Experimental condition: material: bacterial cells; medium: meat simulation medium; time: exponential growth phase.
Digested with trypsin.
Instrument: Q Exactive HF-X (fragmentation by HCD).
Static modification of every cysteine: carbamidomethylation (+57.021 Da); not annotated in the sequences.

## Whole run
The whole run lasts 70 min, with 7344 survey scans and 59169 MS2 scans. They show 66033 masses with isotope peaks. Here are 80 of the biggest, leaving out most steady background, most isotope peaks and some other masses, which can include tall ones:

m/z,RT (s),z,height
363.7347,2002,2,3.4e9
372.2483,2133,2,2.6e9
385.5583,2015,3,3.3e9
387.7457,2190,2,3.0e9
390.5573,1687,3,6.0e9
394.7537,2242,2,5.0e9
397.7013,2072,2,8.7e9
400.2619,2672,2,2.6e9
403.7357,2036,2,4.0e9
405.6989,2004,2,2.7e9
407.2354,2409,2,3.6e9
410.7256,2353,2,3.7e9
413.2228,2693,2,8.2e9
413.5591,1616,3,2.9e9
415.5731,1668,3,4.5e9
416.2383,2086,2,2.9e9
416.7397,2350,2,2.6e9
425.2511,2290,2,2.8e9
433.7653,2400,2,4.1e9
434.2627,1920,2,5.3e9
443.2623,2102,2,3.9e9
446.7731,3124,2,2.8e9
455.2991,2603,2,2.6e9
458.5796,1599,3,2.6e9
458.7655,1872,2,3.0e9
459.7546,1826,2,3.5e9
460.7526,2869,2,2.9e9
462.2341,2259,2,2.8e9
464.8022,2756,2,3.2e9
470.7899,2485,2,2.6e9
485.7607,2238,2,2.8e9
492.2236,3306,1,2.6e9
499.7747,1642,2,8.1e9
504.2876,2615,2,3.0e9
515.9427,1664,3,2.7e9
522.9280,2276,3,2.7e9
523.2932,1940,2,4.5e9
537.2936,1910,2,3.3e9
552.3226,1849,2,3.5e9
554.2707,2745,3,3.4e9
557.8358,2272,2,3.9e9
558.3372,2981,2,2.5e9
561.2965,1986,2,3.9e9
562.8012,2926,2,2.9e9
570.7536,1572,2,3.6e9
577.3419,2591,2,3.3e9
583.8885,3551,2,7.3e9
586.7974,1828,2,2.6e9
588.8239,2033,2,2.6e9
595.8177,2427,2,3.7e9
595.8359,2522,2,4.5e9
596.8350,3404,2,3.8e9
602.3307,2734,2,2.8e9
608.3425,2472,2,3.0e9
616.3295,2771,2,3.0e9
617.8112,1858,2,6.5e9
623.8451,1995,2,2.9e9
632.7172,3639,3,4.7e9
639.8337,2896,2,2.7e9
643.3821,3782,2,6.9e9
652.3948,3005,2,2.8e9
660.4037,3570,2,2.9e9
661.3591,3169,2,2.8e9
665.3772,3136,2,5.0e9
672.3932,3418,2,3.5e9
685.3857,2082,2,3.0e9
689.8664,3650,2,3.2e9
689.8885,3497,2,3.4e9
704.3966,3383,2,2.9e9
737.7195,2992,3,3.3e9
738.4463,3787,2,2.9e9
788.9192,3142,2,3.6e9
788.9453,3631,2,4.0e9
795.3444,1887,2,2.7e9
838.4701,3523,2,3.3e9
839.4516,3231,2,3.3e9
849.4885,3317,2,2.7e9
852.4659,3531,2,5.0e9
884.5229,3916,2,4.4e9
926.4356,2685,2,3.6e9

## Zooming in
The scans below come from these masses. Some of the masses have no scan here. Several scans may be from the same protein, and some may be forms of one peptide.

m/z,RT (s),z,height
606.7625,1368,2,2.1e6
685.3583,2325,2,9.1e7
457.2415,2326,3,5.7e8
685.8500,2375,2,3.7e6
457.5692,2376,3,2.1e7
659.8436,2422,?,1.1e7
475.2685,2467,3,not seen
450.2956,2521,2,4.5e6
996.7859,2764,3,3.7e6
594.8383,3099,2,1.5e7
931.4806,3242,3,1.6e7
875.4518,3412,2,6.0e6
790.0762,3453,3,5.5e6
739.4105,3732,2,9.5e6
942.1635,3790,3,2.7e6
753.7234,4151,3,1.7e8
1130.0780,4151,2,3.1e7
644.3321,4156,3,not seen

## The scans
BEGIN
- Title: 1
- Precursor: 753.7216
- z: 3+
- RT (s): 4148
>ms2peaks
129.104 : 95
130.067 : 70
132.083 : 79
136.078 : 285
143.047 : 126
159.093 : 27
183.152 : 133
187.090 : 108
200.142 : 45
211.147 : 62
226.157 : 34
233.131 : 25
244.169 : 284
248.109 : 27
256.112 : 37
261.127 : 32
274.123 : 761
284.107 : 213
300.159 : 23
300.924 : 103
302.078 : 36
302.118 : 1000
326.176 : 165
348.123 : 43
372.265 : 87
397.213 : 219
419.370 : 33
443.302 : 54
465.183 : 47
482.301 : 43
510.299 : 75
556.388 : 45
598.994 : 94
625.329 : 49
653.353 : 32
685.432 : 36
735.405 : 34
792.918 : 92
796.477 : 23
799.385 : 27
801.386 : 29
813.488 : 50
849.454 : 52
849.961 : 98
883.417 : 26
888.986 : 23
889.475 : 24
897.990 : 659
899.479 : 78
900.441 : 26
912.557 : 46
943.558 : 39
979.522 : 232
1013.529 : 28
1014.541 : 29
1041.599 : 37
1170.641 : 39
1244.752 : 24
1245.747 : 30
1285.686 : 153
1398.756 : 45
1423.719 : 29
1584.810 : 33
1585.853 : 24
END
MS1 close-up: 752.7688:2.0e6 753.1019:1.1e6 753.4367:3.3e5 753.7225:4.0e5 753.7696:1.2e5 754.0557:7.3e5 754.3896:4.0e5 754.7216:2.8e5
Labelled peaks: y2 244.17, y3 372.27, y4 443.30, y5 556.39, y6 685.43, y7 813.49, y8 912.56, y9 1041.60, y10 1170.64, y11 1285.69, y12 1398.76, y13++ 735.41, y14 1584.81, y14++ 792.92, y15++ 849.45, y16++ 897.99, y16+++ 598.99, y17++ 979.52, y17+++ 653.35, b2 302.12, b3 465.18, y1-H2O 129.10, y2-H2O 226.16, y7-NH3 796.48, y16-H2O++ 888.99, y16-NH3++ 889.48, b2-H2O 284.11, a2 274.12, PL-CO internal 183.15, AK internal 200.14, PL internal 211.15, YP-CO internal 233.13, YP internal 261.13, LDA internal 300.16, PLD internal 326.18, PLDA internal 397.21, PLDAI internal 510.30, PLDAID internal 625.33, imm Y 136.08, imm W 159.09, y15++ 13C 849.96
Ranked matches: {"DWYPLDAIDEEVQELAKPK": "confident"}

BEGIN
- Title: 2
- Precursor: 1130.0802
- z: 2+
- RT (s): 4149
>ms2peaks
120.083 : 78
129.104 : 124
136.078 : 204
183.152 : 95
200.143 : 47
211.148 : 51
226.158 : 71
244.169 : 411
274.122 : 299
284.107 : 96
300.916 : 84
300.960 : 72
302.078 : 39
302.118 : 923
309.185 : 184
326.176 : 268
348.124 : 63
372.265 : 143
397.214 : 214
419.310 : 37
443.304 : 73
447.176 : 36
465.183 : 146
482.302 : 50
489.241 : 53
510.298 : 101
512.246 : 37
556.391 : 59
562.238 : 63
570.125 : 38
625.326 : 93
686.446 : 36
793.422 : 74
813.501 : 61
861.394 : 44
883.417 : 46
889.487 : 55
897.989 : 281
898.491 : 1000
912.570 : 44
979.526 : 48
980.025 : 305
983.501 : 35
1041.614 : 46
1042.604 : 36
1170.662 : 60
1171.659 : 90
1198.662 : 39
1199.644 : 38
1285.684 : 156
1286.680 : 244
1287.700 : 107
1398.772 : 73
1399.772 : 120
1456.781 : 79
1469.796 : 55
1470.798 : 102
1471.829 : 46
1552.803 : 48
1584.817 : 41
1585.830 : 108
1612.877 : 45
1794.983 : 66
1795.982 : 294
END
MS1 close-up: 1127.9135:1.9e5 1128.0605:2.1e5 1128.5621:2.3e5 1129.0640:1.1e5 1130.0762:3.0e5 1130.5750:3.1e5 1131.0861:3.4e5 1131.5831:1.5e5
Same neutral mass as scan 1, at another charge and at about the same time. Shared peaks include that scan's y8, y9, y10, y11, y12, y14, y16++ and y17++.
Labelled peaks: y2 244.17, y3 372.27, y4 443.30, y5 556.39, y7 813.50, y8 912.57, y9 1041.61, y10 1170.66, y11 1285.68, y12 1398.77, y13 1469.80, y14 1584.82, y16 1794.98, y16++ 897.99, y17++ 979.53, b2 302.12, b3 465.18, b4 562.24, b7 861.39, y1-H2O 129.10, y2-H2O 226.16, y16-NH3++ 889.49, b2-H2O 284.11, b3-H2O 447.18, a2 274.12, PL-CO internal 183.15, AK internal 200.14, PL internal 211.15, PLD internal 326.18, PLDA internal 397.21, YPLD internal 489.24, PLDAI internal 510.30, PLDAID internal 625.33, imm Y 136.08, y11 13C 1286.68, y12 13C 1399.77
Ranked matches: {"DWYPLDAIDEEVQELAKPK": "confident"}

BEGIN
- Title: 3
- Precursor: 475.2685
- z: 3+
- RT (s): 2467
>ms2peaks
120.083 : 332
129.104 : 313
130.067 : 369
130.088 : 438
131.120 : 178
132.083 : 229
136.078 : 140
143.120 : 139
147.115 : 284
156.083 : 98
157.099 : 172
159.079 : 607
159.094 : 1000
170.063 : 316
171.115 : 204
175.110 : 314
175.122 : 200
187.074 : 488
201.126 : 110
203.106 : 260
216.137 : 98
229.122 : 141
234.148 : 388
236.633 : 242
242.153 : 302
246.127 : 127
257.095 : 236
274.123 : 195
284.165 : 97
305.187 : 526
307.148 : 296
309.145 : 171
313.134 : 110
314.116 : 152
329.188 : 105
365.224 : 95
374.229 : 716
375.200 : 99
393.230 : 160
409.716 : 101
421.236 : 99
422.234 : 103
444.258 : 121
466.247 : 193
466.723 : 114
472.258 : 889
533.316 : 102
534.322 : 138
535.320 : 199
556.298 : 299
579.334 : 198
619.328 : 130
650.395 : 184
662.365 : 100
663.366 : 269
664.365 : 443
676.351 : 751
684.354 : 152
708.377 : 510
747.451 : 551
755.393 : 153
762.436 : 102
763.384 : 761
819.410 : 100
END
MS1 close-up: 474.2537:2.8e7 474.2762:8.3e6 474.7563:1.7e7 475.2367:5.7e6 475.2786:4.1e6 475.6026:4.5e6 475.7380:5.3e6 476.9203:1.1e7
Labelled peaks: y3 393.23, y4 556.30, y5 684.35, y6 755.39, imm F 120.08, imm Y 136.08
Ranked matches: {"TKQPTIAQYAFR": "possible"}

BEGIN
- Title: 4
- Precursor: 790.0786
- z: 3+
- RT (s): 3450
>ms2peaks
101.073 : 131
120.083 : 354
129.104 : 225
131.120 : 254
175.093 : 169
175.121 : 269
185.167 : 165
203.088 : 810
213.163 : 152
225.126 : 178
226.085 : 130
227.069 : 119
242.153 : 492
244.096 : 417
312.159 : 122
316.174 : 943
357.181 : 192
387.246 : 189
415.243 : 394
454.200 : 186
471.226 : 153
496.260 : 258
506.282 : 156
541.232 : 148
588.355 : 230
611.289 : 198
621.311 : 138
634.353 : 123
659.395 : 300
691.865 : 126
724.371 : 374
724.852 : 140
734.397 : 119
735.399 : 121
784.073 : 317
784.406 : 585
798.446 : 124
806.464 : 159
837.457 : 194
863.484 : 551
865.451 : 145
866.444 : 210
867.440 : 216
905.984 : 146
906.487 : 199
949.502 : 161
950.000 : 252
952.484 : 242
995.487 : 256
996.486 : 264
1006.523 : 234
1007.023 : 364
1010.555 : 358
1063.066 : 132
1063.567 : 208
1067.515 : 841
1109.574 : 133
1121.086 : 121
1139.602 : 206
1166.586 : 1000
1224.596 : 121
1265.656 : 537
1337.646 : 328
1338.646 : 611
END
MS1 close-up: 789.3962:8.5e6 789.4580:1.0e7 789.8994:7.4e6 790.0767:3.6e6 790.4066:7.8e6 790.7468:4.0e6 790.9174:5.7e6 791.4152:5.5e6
Labelled peaks: y1 175.12, y5 588.36, y6 659.40, y7 806.46, y8 863.48, y9 1010.56, y10 1139.60, y11++ 634.35, y12++ 691.87, y16++ 905.98, y17++ 949.50, y18++ 1006.52, y19++ 1063.07, b2 244.10, b3 357.18, b4 471.23, b2-H2O 226.09, b2-NH3 227.07, b4-NH3 454.20, b5-NH3 541.23, a1 101.07, parent-H2O+++ 784.07, parent-NH3+++ 784.41, imm F 120.08, y16++ 13C 906.49, y17++ 13C 950.00, y18++ 13C 1007.02, y19++ 13C 1063.57
Ranked matches: {"QDINSSELVDKEFGFASNLVR": "confident"}

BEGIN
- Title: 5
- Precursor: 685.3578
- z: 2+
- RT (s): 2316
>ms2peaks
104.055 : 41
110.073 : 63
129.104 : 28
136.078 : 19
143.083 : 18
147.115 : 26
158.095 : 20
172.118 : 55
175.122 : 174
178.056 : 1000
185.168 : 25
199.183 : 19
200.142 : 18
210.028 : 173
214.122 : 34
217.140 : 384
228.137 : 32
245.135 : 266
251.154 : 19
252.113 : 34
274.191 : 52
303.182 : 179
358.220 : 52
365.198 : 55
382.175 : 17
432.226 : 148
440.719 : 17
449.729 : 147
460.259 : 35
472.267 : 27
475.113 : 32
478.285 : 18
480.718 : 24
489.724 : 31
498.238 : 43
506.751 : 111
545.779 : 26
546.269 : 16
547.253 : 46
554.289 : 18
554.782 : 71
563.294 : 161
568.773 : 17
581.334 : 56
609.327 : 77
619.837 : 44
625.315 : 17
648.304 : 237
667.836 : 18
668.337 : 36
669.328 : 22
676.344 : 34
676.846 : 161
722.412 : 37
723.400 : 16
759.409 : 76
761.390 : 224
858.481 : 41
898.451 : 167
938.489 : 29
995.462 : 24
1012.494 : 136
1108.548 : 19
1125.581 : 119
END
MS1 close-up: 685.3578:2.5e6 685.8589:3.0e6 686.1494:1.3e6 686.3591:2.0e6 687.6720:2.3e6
Labelled peaks: y1 175.12, y2 303.18, y3 432.23, y4 547.25, y5 648.30, y6 761.39, y7 898.45, y7++ 449.73, y8 1012.49, y8++ 506.75, y9 1125.58, y9++ 563.29, y10++ 619.84, b2 245.14, b3 358.22, b4 472.27, b5 609.33, b6 722.41, b8 938.49, y1-NH3 158.10, y7-H2O++ 440.72, y8-NH3 995.46, y8-NH3++ 498.24, y9-NH3 1108.55, y9-H2O++ 554.29, y9-NH3++ 554.78, a2 217.14, a5 581.33, parent-NH3++ 676.85, LN-CO internal 200.14, LN internal 228.14, HL internal 251.15, NH internal 252.11, LNH internal 365.20, ILNH internal 478.29, imm M 104.06, imm H 110.07
Ranked matches: {"MILNHLTDEQR": "confident"}

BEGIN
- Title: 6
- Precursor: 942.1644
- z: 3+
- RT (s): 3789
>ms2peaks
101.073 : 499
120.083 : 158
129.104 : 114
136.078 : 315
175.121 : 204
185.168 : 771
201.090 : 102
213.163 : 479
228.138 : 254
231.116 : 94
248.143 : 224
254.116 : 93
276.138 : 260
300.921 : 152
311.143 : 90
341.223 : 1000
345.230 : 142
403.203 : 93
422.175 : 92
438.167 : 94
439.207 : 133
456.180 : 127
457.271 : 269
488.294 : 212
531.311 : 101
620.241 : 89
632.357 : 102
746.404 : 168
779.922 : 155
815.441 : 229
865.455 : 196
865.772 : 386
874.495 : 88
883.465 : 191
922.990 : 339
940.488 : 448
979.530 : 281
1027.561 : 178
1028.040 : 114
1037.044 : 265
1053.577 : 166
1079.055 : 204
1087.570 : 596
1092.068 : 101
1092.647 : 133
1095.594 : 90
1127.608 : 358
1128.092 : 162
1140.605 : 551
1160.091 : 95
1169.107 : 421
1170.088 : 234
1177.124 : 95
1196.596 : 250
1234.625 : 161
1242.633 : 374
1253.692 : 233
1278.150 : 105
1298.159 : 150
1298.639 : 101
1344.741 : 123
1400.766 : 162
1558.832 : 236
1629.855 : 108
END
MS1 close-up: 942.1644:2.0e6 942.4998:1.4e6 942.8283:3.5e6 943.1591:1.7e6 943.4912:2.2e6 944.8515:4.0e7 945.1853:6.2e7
Labelled peaks: y1 175.12, y3 345.23, y4 531.31, y5 632.36, y6 746.40, y7 883.47, y8 940.49, y9 1053.58, y10 1140.61, y11 1253.69, y12 1400.77, y14 1558.83, y14++ 779.92, y15++ 815.44, y17++ 922.99, y18++ 979.53, y19++ 1037.04, y20++ 1087.57, y21++ 1169.11, y22++ 1242.63, b2 213.16, b3 341.22, b4 488.29, y7-H2O 865.46, y19-H2O++ 1028.04, y20-NH3++ 1079.06, y21-H2O++ 1160.09, y23-NH3++ 1298.16, a2 185.17, VQ internal 228.14, QF-CO internal 248.14, QF internal 276.14, FY internal 311.14, QFY internal 439.21, imm Q 101.07, imm F 120.08, imm Y 136.08
Ranked matches: {"LVQFYTDLNTAGTFISLGHNTWGLR": "confident"}

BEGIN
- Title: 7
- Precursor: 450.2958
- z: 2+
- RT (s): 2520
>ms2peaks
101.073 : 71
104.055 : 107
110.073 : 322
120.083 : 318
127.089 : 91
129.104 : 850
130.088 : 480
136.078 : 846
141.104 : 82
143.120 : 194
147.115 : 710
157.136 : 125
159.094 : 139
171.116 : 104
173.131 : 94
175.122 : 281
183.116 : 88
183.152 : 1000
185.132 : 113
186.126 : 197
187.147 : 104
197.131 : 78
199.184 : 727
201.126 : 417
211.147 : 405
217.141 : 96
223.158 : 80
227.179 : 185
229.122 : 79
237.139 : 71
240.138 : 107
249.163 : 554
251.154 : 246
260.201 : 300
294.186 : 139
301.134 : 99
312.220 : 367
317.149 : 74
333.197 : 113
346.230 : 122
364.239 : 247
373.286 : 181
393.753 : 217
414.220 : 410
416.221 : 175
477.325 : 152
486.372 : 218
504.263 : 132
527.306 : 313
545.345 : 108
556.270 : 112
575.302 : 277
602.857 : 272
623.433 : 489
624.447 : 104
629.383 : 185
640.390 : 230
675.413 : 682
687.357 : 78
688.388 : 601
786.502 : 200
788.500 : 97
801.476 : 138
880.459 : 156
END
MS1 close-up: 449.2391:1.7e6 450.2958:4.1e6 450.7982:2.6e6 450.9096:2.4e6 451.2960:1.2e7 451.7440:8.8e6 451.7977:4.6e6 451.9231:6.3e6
Labelled peaks: y1 147.12, y2 260.20, y3 373.29, y4 486.37, y5 623.43, y5++ 312.22, y6 786.50, y6++ 393.75, b3 414.22, b4 527.31, b5 640.39, y1-H2O 129.10, y1-NH3 130.09, a2 249.16, HLI internal 364.24, HLIL internal 477.33, imm H 110.07, imm Y 136.08
Ranked matches: {"LYHLILK": "confident"}

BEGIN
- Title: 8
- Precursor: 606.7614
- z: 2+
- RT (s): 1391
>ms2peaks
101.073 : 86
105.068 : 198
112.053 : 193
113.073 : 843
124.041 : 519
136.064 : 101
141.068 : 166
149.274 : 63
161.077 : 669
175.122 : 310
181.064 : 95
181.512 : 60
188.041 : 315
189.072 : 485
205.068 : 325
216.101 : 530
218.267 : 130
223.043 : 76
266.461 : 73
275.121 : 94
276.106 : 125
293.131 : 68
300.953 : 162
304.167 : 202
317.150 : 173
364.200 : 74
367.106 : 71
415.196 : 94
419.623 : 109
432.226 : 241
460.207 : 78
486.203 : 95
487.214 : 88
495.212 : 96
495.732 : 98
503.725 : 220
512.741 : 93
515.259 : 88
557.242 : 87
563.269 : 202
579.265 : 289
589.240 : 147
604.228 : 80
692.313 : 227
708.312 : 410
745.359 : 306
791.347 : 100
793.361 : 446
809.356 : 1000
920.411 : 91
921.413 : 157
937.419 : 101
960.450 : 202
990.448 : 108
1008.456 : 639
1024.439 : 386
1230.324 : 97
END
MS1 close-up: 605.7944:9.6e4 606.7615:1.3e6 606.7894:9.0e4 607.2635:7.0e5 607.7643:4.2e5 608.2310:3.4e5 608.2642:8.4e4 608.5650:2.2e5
Labelled peaks: y1 175.12, y2 304.17, y3 432.23, y4 563.27, y5 692.31, y6 793.36, y8 1008.46, b2 205.07, y3-NH3 415.20, y8-H2O 990.45, y8-H2O++ 495.73, b2-CH4SO 141.07, SQT internal 317.15, imm Q 101.07
Ranked matches: {"GM[Oxidation]SQTEMQER": "possible", "GMSQTEM[Oxidation]QER": "possible"}

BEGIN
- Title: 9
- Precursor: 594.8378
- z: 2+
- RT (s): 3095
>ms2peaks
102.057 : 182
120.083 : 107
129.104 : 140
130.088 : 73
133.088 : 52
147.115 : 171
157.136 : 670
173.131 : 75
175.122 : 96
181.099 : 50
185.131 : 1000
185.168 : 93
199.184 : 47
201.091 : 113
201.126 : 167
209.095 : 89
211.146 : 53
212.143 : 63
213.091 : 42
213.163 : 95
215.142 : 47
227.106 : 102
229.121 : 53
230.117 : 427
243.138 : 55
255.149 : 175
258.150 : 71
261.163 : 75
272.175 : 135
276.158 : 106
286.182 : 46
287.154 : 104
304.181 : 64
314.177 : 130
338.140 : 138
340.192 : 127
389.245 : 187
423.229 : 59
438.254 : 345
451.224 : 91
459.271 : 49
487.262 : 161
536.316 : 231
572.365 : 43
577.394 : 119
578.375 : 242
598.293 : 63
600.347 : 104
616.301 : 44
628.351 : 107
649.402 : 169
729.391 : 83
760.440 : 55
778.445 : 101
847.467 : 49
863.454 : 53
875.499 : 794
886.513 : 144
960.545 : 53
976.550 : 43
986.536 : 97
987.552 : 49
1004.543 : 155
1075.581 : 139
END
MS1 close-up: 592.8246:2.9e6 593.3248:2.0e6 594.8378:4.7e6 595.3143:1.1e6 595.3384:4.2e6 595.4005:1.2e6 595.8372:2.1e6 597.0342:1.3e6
Labelled peaks: y1 147.12, y2 276.16, y3 389.25, y4 536.32, y5 649.40, y6 778.45, y7 875.50, y7++ 438.25, y8 1004.54, y9 1075.58, b2 185.13, b3 314.18, y1-H2O 129.10, y1-NH3 130.09, y2-H2O 258.15, y6-H2O 760.44, y8-H2O 986.54, a2 157.14, a3 286.18, AE internal 201.09, EP-H2O internal 209.10, EL-CO internal 215.14, EP internal 227.11, EL internal 243.14, LF internal 261.16, PEL internal 340.19, PELF internal 487.26, PELFI internal 600.35, PELFIE internal 729.39, imm E 102.06, imm F 120.08
Ranked matches: {"LAEPELFIEK": "confident"}

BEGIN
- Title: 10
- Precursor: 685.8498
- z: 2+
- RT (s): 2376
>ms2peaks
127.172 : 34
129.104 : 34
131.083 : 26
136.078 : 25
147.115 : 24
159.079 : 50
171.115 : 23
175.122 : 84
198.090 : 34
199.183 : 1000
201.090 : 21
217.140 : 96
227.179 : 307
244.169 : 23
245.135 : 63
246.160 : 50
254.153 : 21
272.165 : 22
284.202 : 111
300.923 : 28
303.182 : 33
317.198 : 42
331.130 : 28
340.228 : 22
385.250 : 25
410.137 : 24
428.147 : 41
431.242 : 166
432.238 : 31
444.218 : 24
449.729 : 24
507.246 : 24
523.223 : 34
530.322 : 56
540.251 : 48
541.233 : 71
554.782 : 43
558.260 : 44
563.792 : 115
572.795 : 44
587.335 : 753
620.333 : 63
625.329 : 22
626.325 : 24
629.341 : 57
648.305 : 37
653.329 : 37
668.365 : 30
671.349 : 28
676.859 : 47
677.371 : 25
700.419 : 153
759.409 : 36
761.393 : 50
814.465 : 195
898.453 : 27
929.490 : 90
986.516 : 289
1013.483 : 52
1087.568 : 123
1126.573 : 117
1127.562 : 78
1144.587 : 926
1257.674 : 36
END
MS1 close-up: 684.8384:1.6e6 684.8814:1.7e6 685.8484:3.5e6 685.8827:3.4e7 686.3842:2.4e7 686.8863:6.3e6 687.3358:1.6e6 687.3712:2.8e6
Compared with scan 5, this peptide measures about 0.98 Da heavier. Shared peaks include that scan's b2, y1, y2, y5, y6, y7 and y7++. Moved by the same mass, divided by the ion's charge: scan 5's y8 to 1013.48, y8++ to 507.25, y9 to 1126.57, y9++ to 563.79, y10++ to 620.33.
Labelled peaks: y1 175.12, y2 303.18, y5 648.31, y6 761.39, y7 898.45, y7++ 449.73, y8 1013.48, y8++ 507.25, y9 1126.57, y9++ 563.79, y10++ 620.33, b2 245.14, y9-H2O++ 554.78, a2 217.14
Ranked matches: {"MILN[Deamidated]HLTDEQR": "probable"}

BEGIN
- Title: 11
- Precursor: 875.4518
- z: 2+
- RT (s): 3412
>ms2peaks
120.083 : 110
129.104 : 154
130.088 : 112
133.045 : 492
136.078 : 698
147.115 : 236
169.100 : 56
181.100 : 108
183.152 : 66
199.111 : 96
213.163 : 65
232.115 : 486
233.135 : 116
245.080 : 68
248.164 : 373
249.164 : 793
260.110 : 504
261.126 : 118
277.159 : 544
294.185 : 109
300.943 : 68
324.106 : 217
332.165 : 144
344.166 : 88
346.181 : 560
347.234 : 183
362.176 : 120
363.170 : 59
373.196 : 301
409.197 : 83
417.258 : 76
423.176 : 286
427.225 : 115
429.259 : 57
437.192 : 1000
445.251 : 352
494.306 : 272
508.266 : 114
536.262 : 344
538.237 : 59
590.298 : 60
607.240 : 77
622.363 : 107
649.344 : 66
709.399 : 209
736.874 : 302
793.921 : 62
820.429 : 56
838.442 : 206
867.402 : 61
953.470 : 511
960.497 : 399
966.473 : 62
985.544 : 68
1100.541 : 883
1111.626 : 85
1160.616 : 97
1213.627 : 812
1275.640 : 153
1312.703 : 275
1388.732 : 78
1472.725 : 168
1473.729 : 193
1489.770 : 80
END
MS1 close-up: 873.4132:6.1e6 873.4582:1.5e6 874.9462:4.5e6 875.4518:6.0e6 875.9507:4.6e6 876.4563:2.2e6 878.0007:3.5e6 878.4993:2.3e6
Labelled peaks: y1 147.12, y7 960.50, y9 1160.62, y10 1275.64, y11 1388.73, y12 1489.77, y13++ 793.92, b2 261.13, b3 362.18, y1-H2O 129.10, y1-NH3 130.09, y12-NH3++ 736.87, b3-H2O 344.17, a2 233.14, imm Y 136.08
Ranked matches: {"YPTIDSLPYYNYIK": "confident"}
Apparently also in the isolation window: IYCVLFDESQFVTK, 2+, precursor 874.93. Ions: y2 248.16, b2 277.16, y3 347.23, b3 437.19, y4 494.31, b4 536.26, y5 622.36, b5 649.34, y6 709.40, y7 838.44, y8 953.47, y9 1100.54, y10 1213.63, y11 1312.70, y12 1472.73

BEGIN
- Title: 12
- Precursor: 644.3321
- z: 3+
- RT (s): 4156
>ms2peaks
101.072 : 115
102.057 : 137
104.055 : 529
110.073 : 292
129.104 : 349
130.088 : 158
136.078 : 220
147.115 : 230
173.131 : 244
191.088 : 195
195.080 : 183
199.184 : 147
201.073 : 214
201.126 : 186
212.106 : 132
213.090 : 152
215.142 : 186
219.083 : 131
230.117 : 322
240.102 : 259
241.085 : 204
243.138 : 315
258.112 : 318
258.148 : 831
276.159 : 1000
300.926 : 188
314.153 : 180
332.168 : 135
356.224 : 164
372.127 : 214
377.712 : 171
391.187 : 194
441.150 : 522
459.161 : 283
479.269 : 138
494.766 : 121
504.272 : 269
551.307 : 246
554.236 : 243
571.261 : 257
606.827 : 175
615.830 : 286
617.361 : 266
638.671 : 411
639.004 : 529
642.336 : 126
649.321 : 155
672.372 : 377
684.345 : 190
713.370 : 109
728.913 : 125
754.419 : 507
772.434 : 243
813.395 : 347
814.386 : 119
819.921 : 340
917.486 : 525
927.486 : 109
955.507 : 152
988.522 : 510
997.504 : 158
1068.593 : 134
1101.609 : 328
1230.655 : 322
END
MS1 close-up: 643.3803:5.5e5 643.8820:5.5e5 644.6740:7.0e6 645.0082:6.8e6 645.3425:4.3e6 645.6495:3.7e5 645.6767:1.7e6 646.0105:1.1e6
Labelled peaks: y1 147.12, y2 276.16, y3 391.19, y4 504.27, y5 617.36, y6 754.42, y6++ 377.71, y7 917.49, y8 988.52, y8++ 494.77, y9 1101.61, y9++ 551.31, y10 1230.66, y10++ 615.83, y11++ 672.37, y12++ 728.91, y13++ 772.43, b2 241.09, y1-H2O 129.10, y1-NH3 130.09, y2-H2O 258.15, y10-H2O++ 606.83, a2 213.09, SL-CO internal 173.13, SL internal 201.13, IE-CO internal 215.14, IE internal 243.14, LIE internal 356.22, HILD internal 479.27, imm Q 101.07, imm E 102.06, imm M 104.06, imm H 110.07, imm Y 136.08
Ranked matches: {"[Gln->pyro-Glu]-QEM[Oxidation]SLIELAYHILDEK": "confident"}

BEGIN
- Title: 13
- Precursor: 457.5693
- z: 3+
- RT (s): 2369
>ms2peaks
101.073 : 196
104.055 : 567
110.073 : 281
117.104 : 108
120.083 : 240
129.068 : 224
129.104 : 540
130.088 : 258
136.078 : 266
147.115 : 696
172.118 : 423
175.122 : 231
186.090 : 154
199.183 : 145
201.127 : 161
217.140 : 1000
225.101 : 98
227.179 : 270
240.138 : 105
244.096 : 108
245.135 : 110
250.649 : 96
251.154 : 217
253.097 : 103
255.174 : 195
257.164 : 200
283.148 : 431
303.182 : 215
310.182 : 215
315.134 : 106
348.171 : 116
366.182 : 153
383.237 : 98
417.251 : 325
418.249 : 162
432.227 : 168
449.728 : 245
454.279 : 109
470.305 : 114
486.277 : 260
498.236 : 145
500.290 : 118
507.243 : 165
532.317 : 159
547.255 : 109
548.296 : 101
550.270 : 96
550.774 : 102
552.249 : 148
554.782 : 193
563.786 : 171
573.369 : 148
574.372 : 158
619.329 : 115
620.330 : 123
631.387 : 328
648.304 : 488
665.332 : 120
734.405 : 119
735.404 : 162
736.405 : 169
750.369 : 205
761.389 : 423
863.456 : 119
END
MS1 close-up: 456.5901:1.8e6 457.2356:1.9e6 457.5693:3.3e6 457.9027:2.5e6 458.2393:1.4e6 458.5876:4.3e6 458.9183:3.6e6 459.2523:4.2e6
The same neutral mass as scan 10, at another charge and at about the same time. Recurring here: scan 10's y1, y2, y5, y6, y7++, y8++, y9++ and y10++.
Labelled peaks: y1 175.12, y2 303.18, y3 432.23, y4 547.26, y5 648.30, y6 761.39, y7++ 449.73, y8++ 507.24, y9++ 563.79, y10++ 620.33, b2 245.14, y8-H2O++ 498.24, y9-H2O++ 554.78, a2 217.14, LN[Deamidated]H internal 366.18, imm Q 101.07, imm M 104.06, imm H 110.07
Ranked matches: {"MILN[Deamidated]HLTDEQR": "confident"}

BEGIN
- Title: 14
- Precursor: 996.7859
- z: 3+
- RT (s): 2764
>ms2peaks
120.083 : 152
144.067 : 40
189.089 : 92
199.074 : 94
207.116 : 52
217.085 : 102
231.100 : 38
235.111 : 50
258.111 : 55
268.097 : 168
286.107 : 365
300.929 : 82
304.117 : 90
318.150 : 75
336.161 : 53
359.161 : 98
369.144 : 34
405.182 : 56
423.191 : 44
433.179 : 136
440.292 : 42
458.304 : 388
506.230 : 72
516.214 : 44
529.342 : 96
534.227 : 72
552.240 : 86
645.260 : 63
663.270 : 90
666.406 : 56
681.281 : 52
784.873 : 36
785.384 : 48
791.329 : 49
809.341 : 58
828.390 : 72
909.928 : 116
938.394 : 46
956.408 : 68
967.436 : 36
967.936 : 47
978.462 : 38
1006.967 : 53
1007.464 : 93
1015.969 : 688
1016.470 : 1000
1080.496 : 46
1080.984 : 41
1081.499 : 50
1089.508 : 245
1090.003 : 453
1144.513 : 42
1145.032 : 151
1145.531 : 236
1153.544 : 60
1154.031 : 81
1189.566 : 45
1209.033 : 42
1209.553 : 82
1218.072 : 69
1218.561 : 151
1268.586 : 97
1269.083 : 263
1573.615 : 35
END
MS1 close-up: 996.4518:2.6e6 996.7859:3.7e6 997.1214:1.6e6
Labelled peaks: y4 458.30, y5 529.34, y6 666.41, y10 1189.57, y14++ 784.87, y15++ 828.39, y16++ 909.93, y17++ 967.44, y18++ 1015.97, y19++ 1089.51, y20++ 1153.54, y21++ 1218.07, y22++ 1268.59, b2 217.09, b3 304.12, b5 552.24, b6 681.28, b7 809.34, b8 956.41, y4-H2O 440.29, y18-H2O++ 1006.97, y18-NH3++ 1007.46, y19-H2O++ 1080.50, y19-NH3++ 1080.98, y20-H2O++ 1144.51, y20-NH3++ 1145.03, y21-H2O++ 1209.03, y21-NH3++ 1209.55, b2-H2O 199.07, b3-H2O 286.11, b4-H2O 433.18, b5-H2O 534.23, b6-H2O 663.27, b7-H2O 791.33, b8-H2O 938.39, a2 189.09, SF-CO internal 207.12, TE internal 231.10, SF internal 235.11, EQ internal 258.11, TSF-H2O internal 318.15, TSF internal 336.16, TEQ internal 359.16, EQF internal 405.18, FTEQ internal 506.23, imm F 120.08, y17++ 13C 967.94, y18++ 13C 1016.47, y19++ 13C 1090.00, y20-NH3++ 13C 1145.53, y22++ 13C 1269.08
Ranked matches: {"DTSFTEQFPDYSGGHQCSFEHAPTIK with an M+2 precursor": "confident"}

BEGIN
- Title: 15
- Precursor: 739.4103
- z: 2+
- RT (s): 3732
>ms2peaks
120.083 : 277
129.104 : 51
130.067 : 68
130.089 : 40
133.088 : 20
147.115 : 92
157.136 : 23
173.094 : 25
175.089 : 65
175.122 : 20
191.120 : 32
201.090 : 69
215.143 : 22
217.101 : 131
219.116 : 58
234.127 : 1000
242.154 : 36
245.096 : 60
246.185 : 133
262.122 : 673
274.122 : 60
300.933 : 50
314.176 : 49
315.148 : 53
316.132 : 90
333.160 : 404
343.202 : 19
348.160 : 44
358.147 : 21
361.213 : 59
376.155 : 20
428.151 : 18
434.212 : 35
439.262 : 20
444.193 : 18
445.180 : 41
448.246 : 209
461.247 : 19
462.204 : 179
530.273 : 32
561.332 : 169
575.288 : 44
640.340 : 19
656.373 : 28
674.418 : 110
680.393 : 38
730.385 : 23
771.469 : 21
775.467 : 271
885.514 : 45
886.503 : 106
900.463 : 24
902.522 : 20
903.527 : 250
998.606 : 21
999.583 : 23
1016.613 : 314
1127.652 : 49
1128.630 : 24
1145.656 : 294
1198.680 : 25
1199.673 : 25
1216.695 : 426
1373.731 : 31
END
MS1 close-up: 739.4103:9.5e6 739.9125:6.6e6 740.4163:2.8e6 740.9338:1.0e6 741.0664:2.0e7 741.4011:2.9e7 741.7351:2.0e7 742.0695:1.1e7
Labelled peaks: y1 147.12, y2 246.19, y3 361.21, y4 448.25, y5 561.33, y6 674.42, y7 775.47, y8 903.53, y9 1016.61, y10 1145.66, y11 1216.70, b2 262.12, b3 333.16, b4 462.20, b5 575.29, y1-H2O 129.10, y1-NH3 130.09, y3-H2O 343.20, y8-H2O 885.51, y8-NH3 886.50, y9-H2O 998.61, y9-NH3 999.58, y10-H2O 1127.65, y10-NH3 1128.63, y11-H2O 1198.68, y11-NH3 1199.67, b2-NH3 245.10, b3-H2O 315.15, b3-NH3 316.13, b4-H2O 444.19, b4-NH3 445.18, b8-NH3 900.46, a2 234.13, a4 434.21, AE-CO internal 173.09, FA-CO internal 191.12, AE internal 201.09, TL internal 215.14, FA internal 219.12, LQ internal 242.15, AEL internal 314.18, FAE internal 348.16, FAEL internal 461.25, imm F 120.08
Ranked matches: {"NFAELQTLLSDVK": "confident"}

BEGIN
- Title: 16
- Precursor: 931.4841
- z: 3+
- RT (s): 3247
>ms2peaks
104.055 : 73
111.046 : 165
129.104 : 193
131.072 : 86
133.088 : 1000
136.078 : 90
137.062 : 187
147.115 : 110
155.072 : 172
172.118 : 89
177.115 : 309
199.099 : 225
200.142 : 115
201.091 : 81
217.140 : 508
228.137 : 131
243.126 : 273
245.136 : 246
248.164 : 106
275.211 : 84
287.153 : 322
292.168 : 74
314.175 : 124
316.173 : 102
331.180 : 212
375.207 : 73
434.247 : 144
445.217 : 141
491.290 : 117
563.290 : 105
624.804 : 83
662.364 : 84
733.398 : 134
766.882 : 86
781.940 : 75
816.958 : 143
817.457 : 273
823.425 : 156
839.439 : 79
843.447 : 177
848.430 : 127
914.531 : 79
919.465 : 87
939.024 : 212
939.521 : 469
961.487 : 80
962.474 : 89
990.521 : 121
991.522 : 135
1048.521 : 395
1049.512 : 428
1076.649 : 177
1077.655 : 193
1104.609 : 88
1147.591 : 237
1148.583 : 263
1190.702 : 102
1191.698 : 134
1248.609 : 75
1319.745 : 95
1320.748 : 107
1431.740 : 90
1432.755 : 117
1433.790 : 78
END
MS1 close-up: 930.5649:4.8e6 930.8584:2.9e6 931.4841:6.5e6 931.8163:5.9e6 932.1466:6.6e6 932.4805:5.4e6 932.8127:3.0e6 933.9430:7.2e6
Labelled peaks: y1 147.12, y2 248.16, y3 434.25, y4 563.29, y6 733.40, y8 961.49, y9 1048.52, y10 1147.59, y13 1431.74, b2 292.17, b5 662.36, b7 848.43, b8 919.47, b11 1248.61, b11++ 624.80, b14++ 766.88, b15++ 823.43, y1-H2O 129.10, imm Y 136.08, y13 13C 1432.76
Ranked matches: {"YKEQIDAATNNLGNLVSNNGLEWTK": "confident"}

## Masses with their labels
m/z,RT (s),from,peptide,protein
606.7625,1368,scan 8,GM[Oxidation]SQTEMQER (site uncertain),rpoE
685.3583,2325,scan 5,MILNHLTDEQR,rpoE
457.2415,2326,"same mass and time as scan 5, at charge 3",MILNHLTDEQR,rpoE
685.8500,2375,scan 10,MILN[Deamidated]HLTDEQR,rpoE
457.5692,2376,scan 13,MILN[Deamidated]HLTDEQR,rpoE
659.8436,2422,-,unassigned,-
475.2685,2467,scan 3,TKQPTIAQYAFR (uncertain),"addA, if the peptide is right"
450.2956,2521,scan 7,LYHLILK,addA
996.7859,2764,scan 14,DTSFTEQFPDYSGGHQCSFEHAPTIK with an M+2 precursor,addA
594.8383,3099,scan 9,LAEPELFIEK,addA
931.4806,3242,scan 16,YKEQIDAATNNLGNLVSNNGLEWTK,yubA
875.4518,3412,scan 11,YPTIDSLPYYNYIK,addA
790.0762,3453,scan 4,QDINSSELVDKEFGFASNLVR,addA
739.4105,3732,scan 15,NFAELQTLLSDVK,addA
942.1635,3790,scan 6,LVQFYTDLNTAGTFISLGHNTWGLR,rpoE
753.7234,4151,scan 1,DWYPLDAIDEEVQELAKPK,rpoE
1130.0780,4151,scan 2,DWYPLDAIDEEVQELAKPK,rpoE
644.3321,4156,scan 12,[Gln->pyro-Glu]-QEM[Oxidation]SLIELAYHILDEK,rpoE

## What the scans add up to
- Scans 1, 2, 5, 6, 8, 10, 12 and 13: 5 peptides of Probable DNA-directed RNA polymerase subunit delta (rpoE, A0A1D2LST6). These scans cover residues 1-27 and 45-98 of its 168 residues.
- Scans 4, 7, 9, 11, 14 and 15: 6 peptides of ATP-dependent helicase/nuclease subunit A (addA, A0A291KE63). These scans cover residues 193-199, 226-239, 291-303, 469-478, 837-857 and 948-973 of its 1243 residues. Scan 3 may belong here too.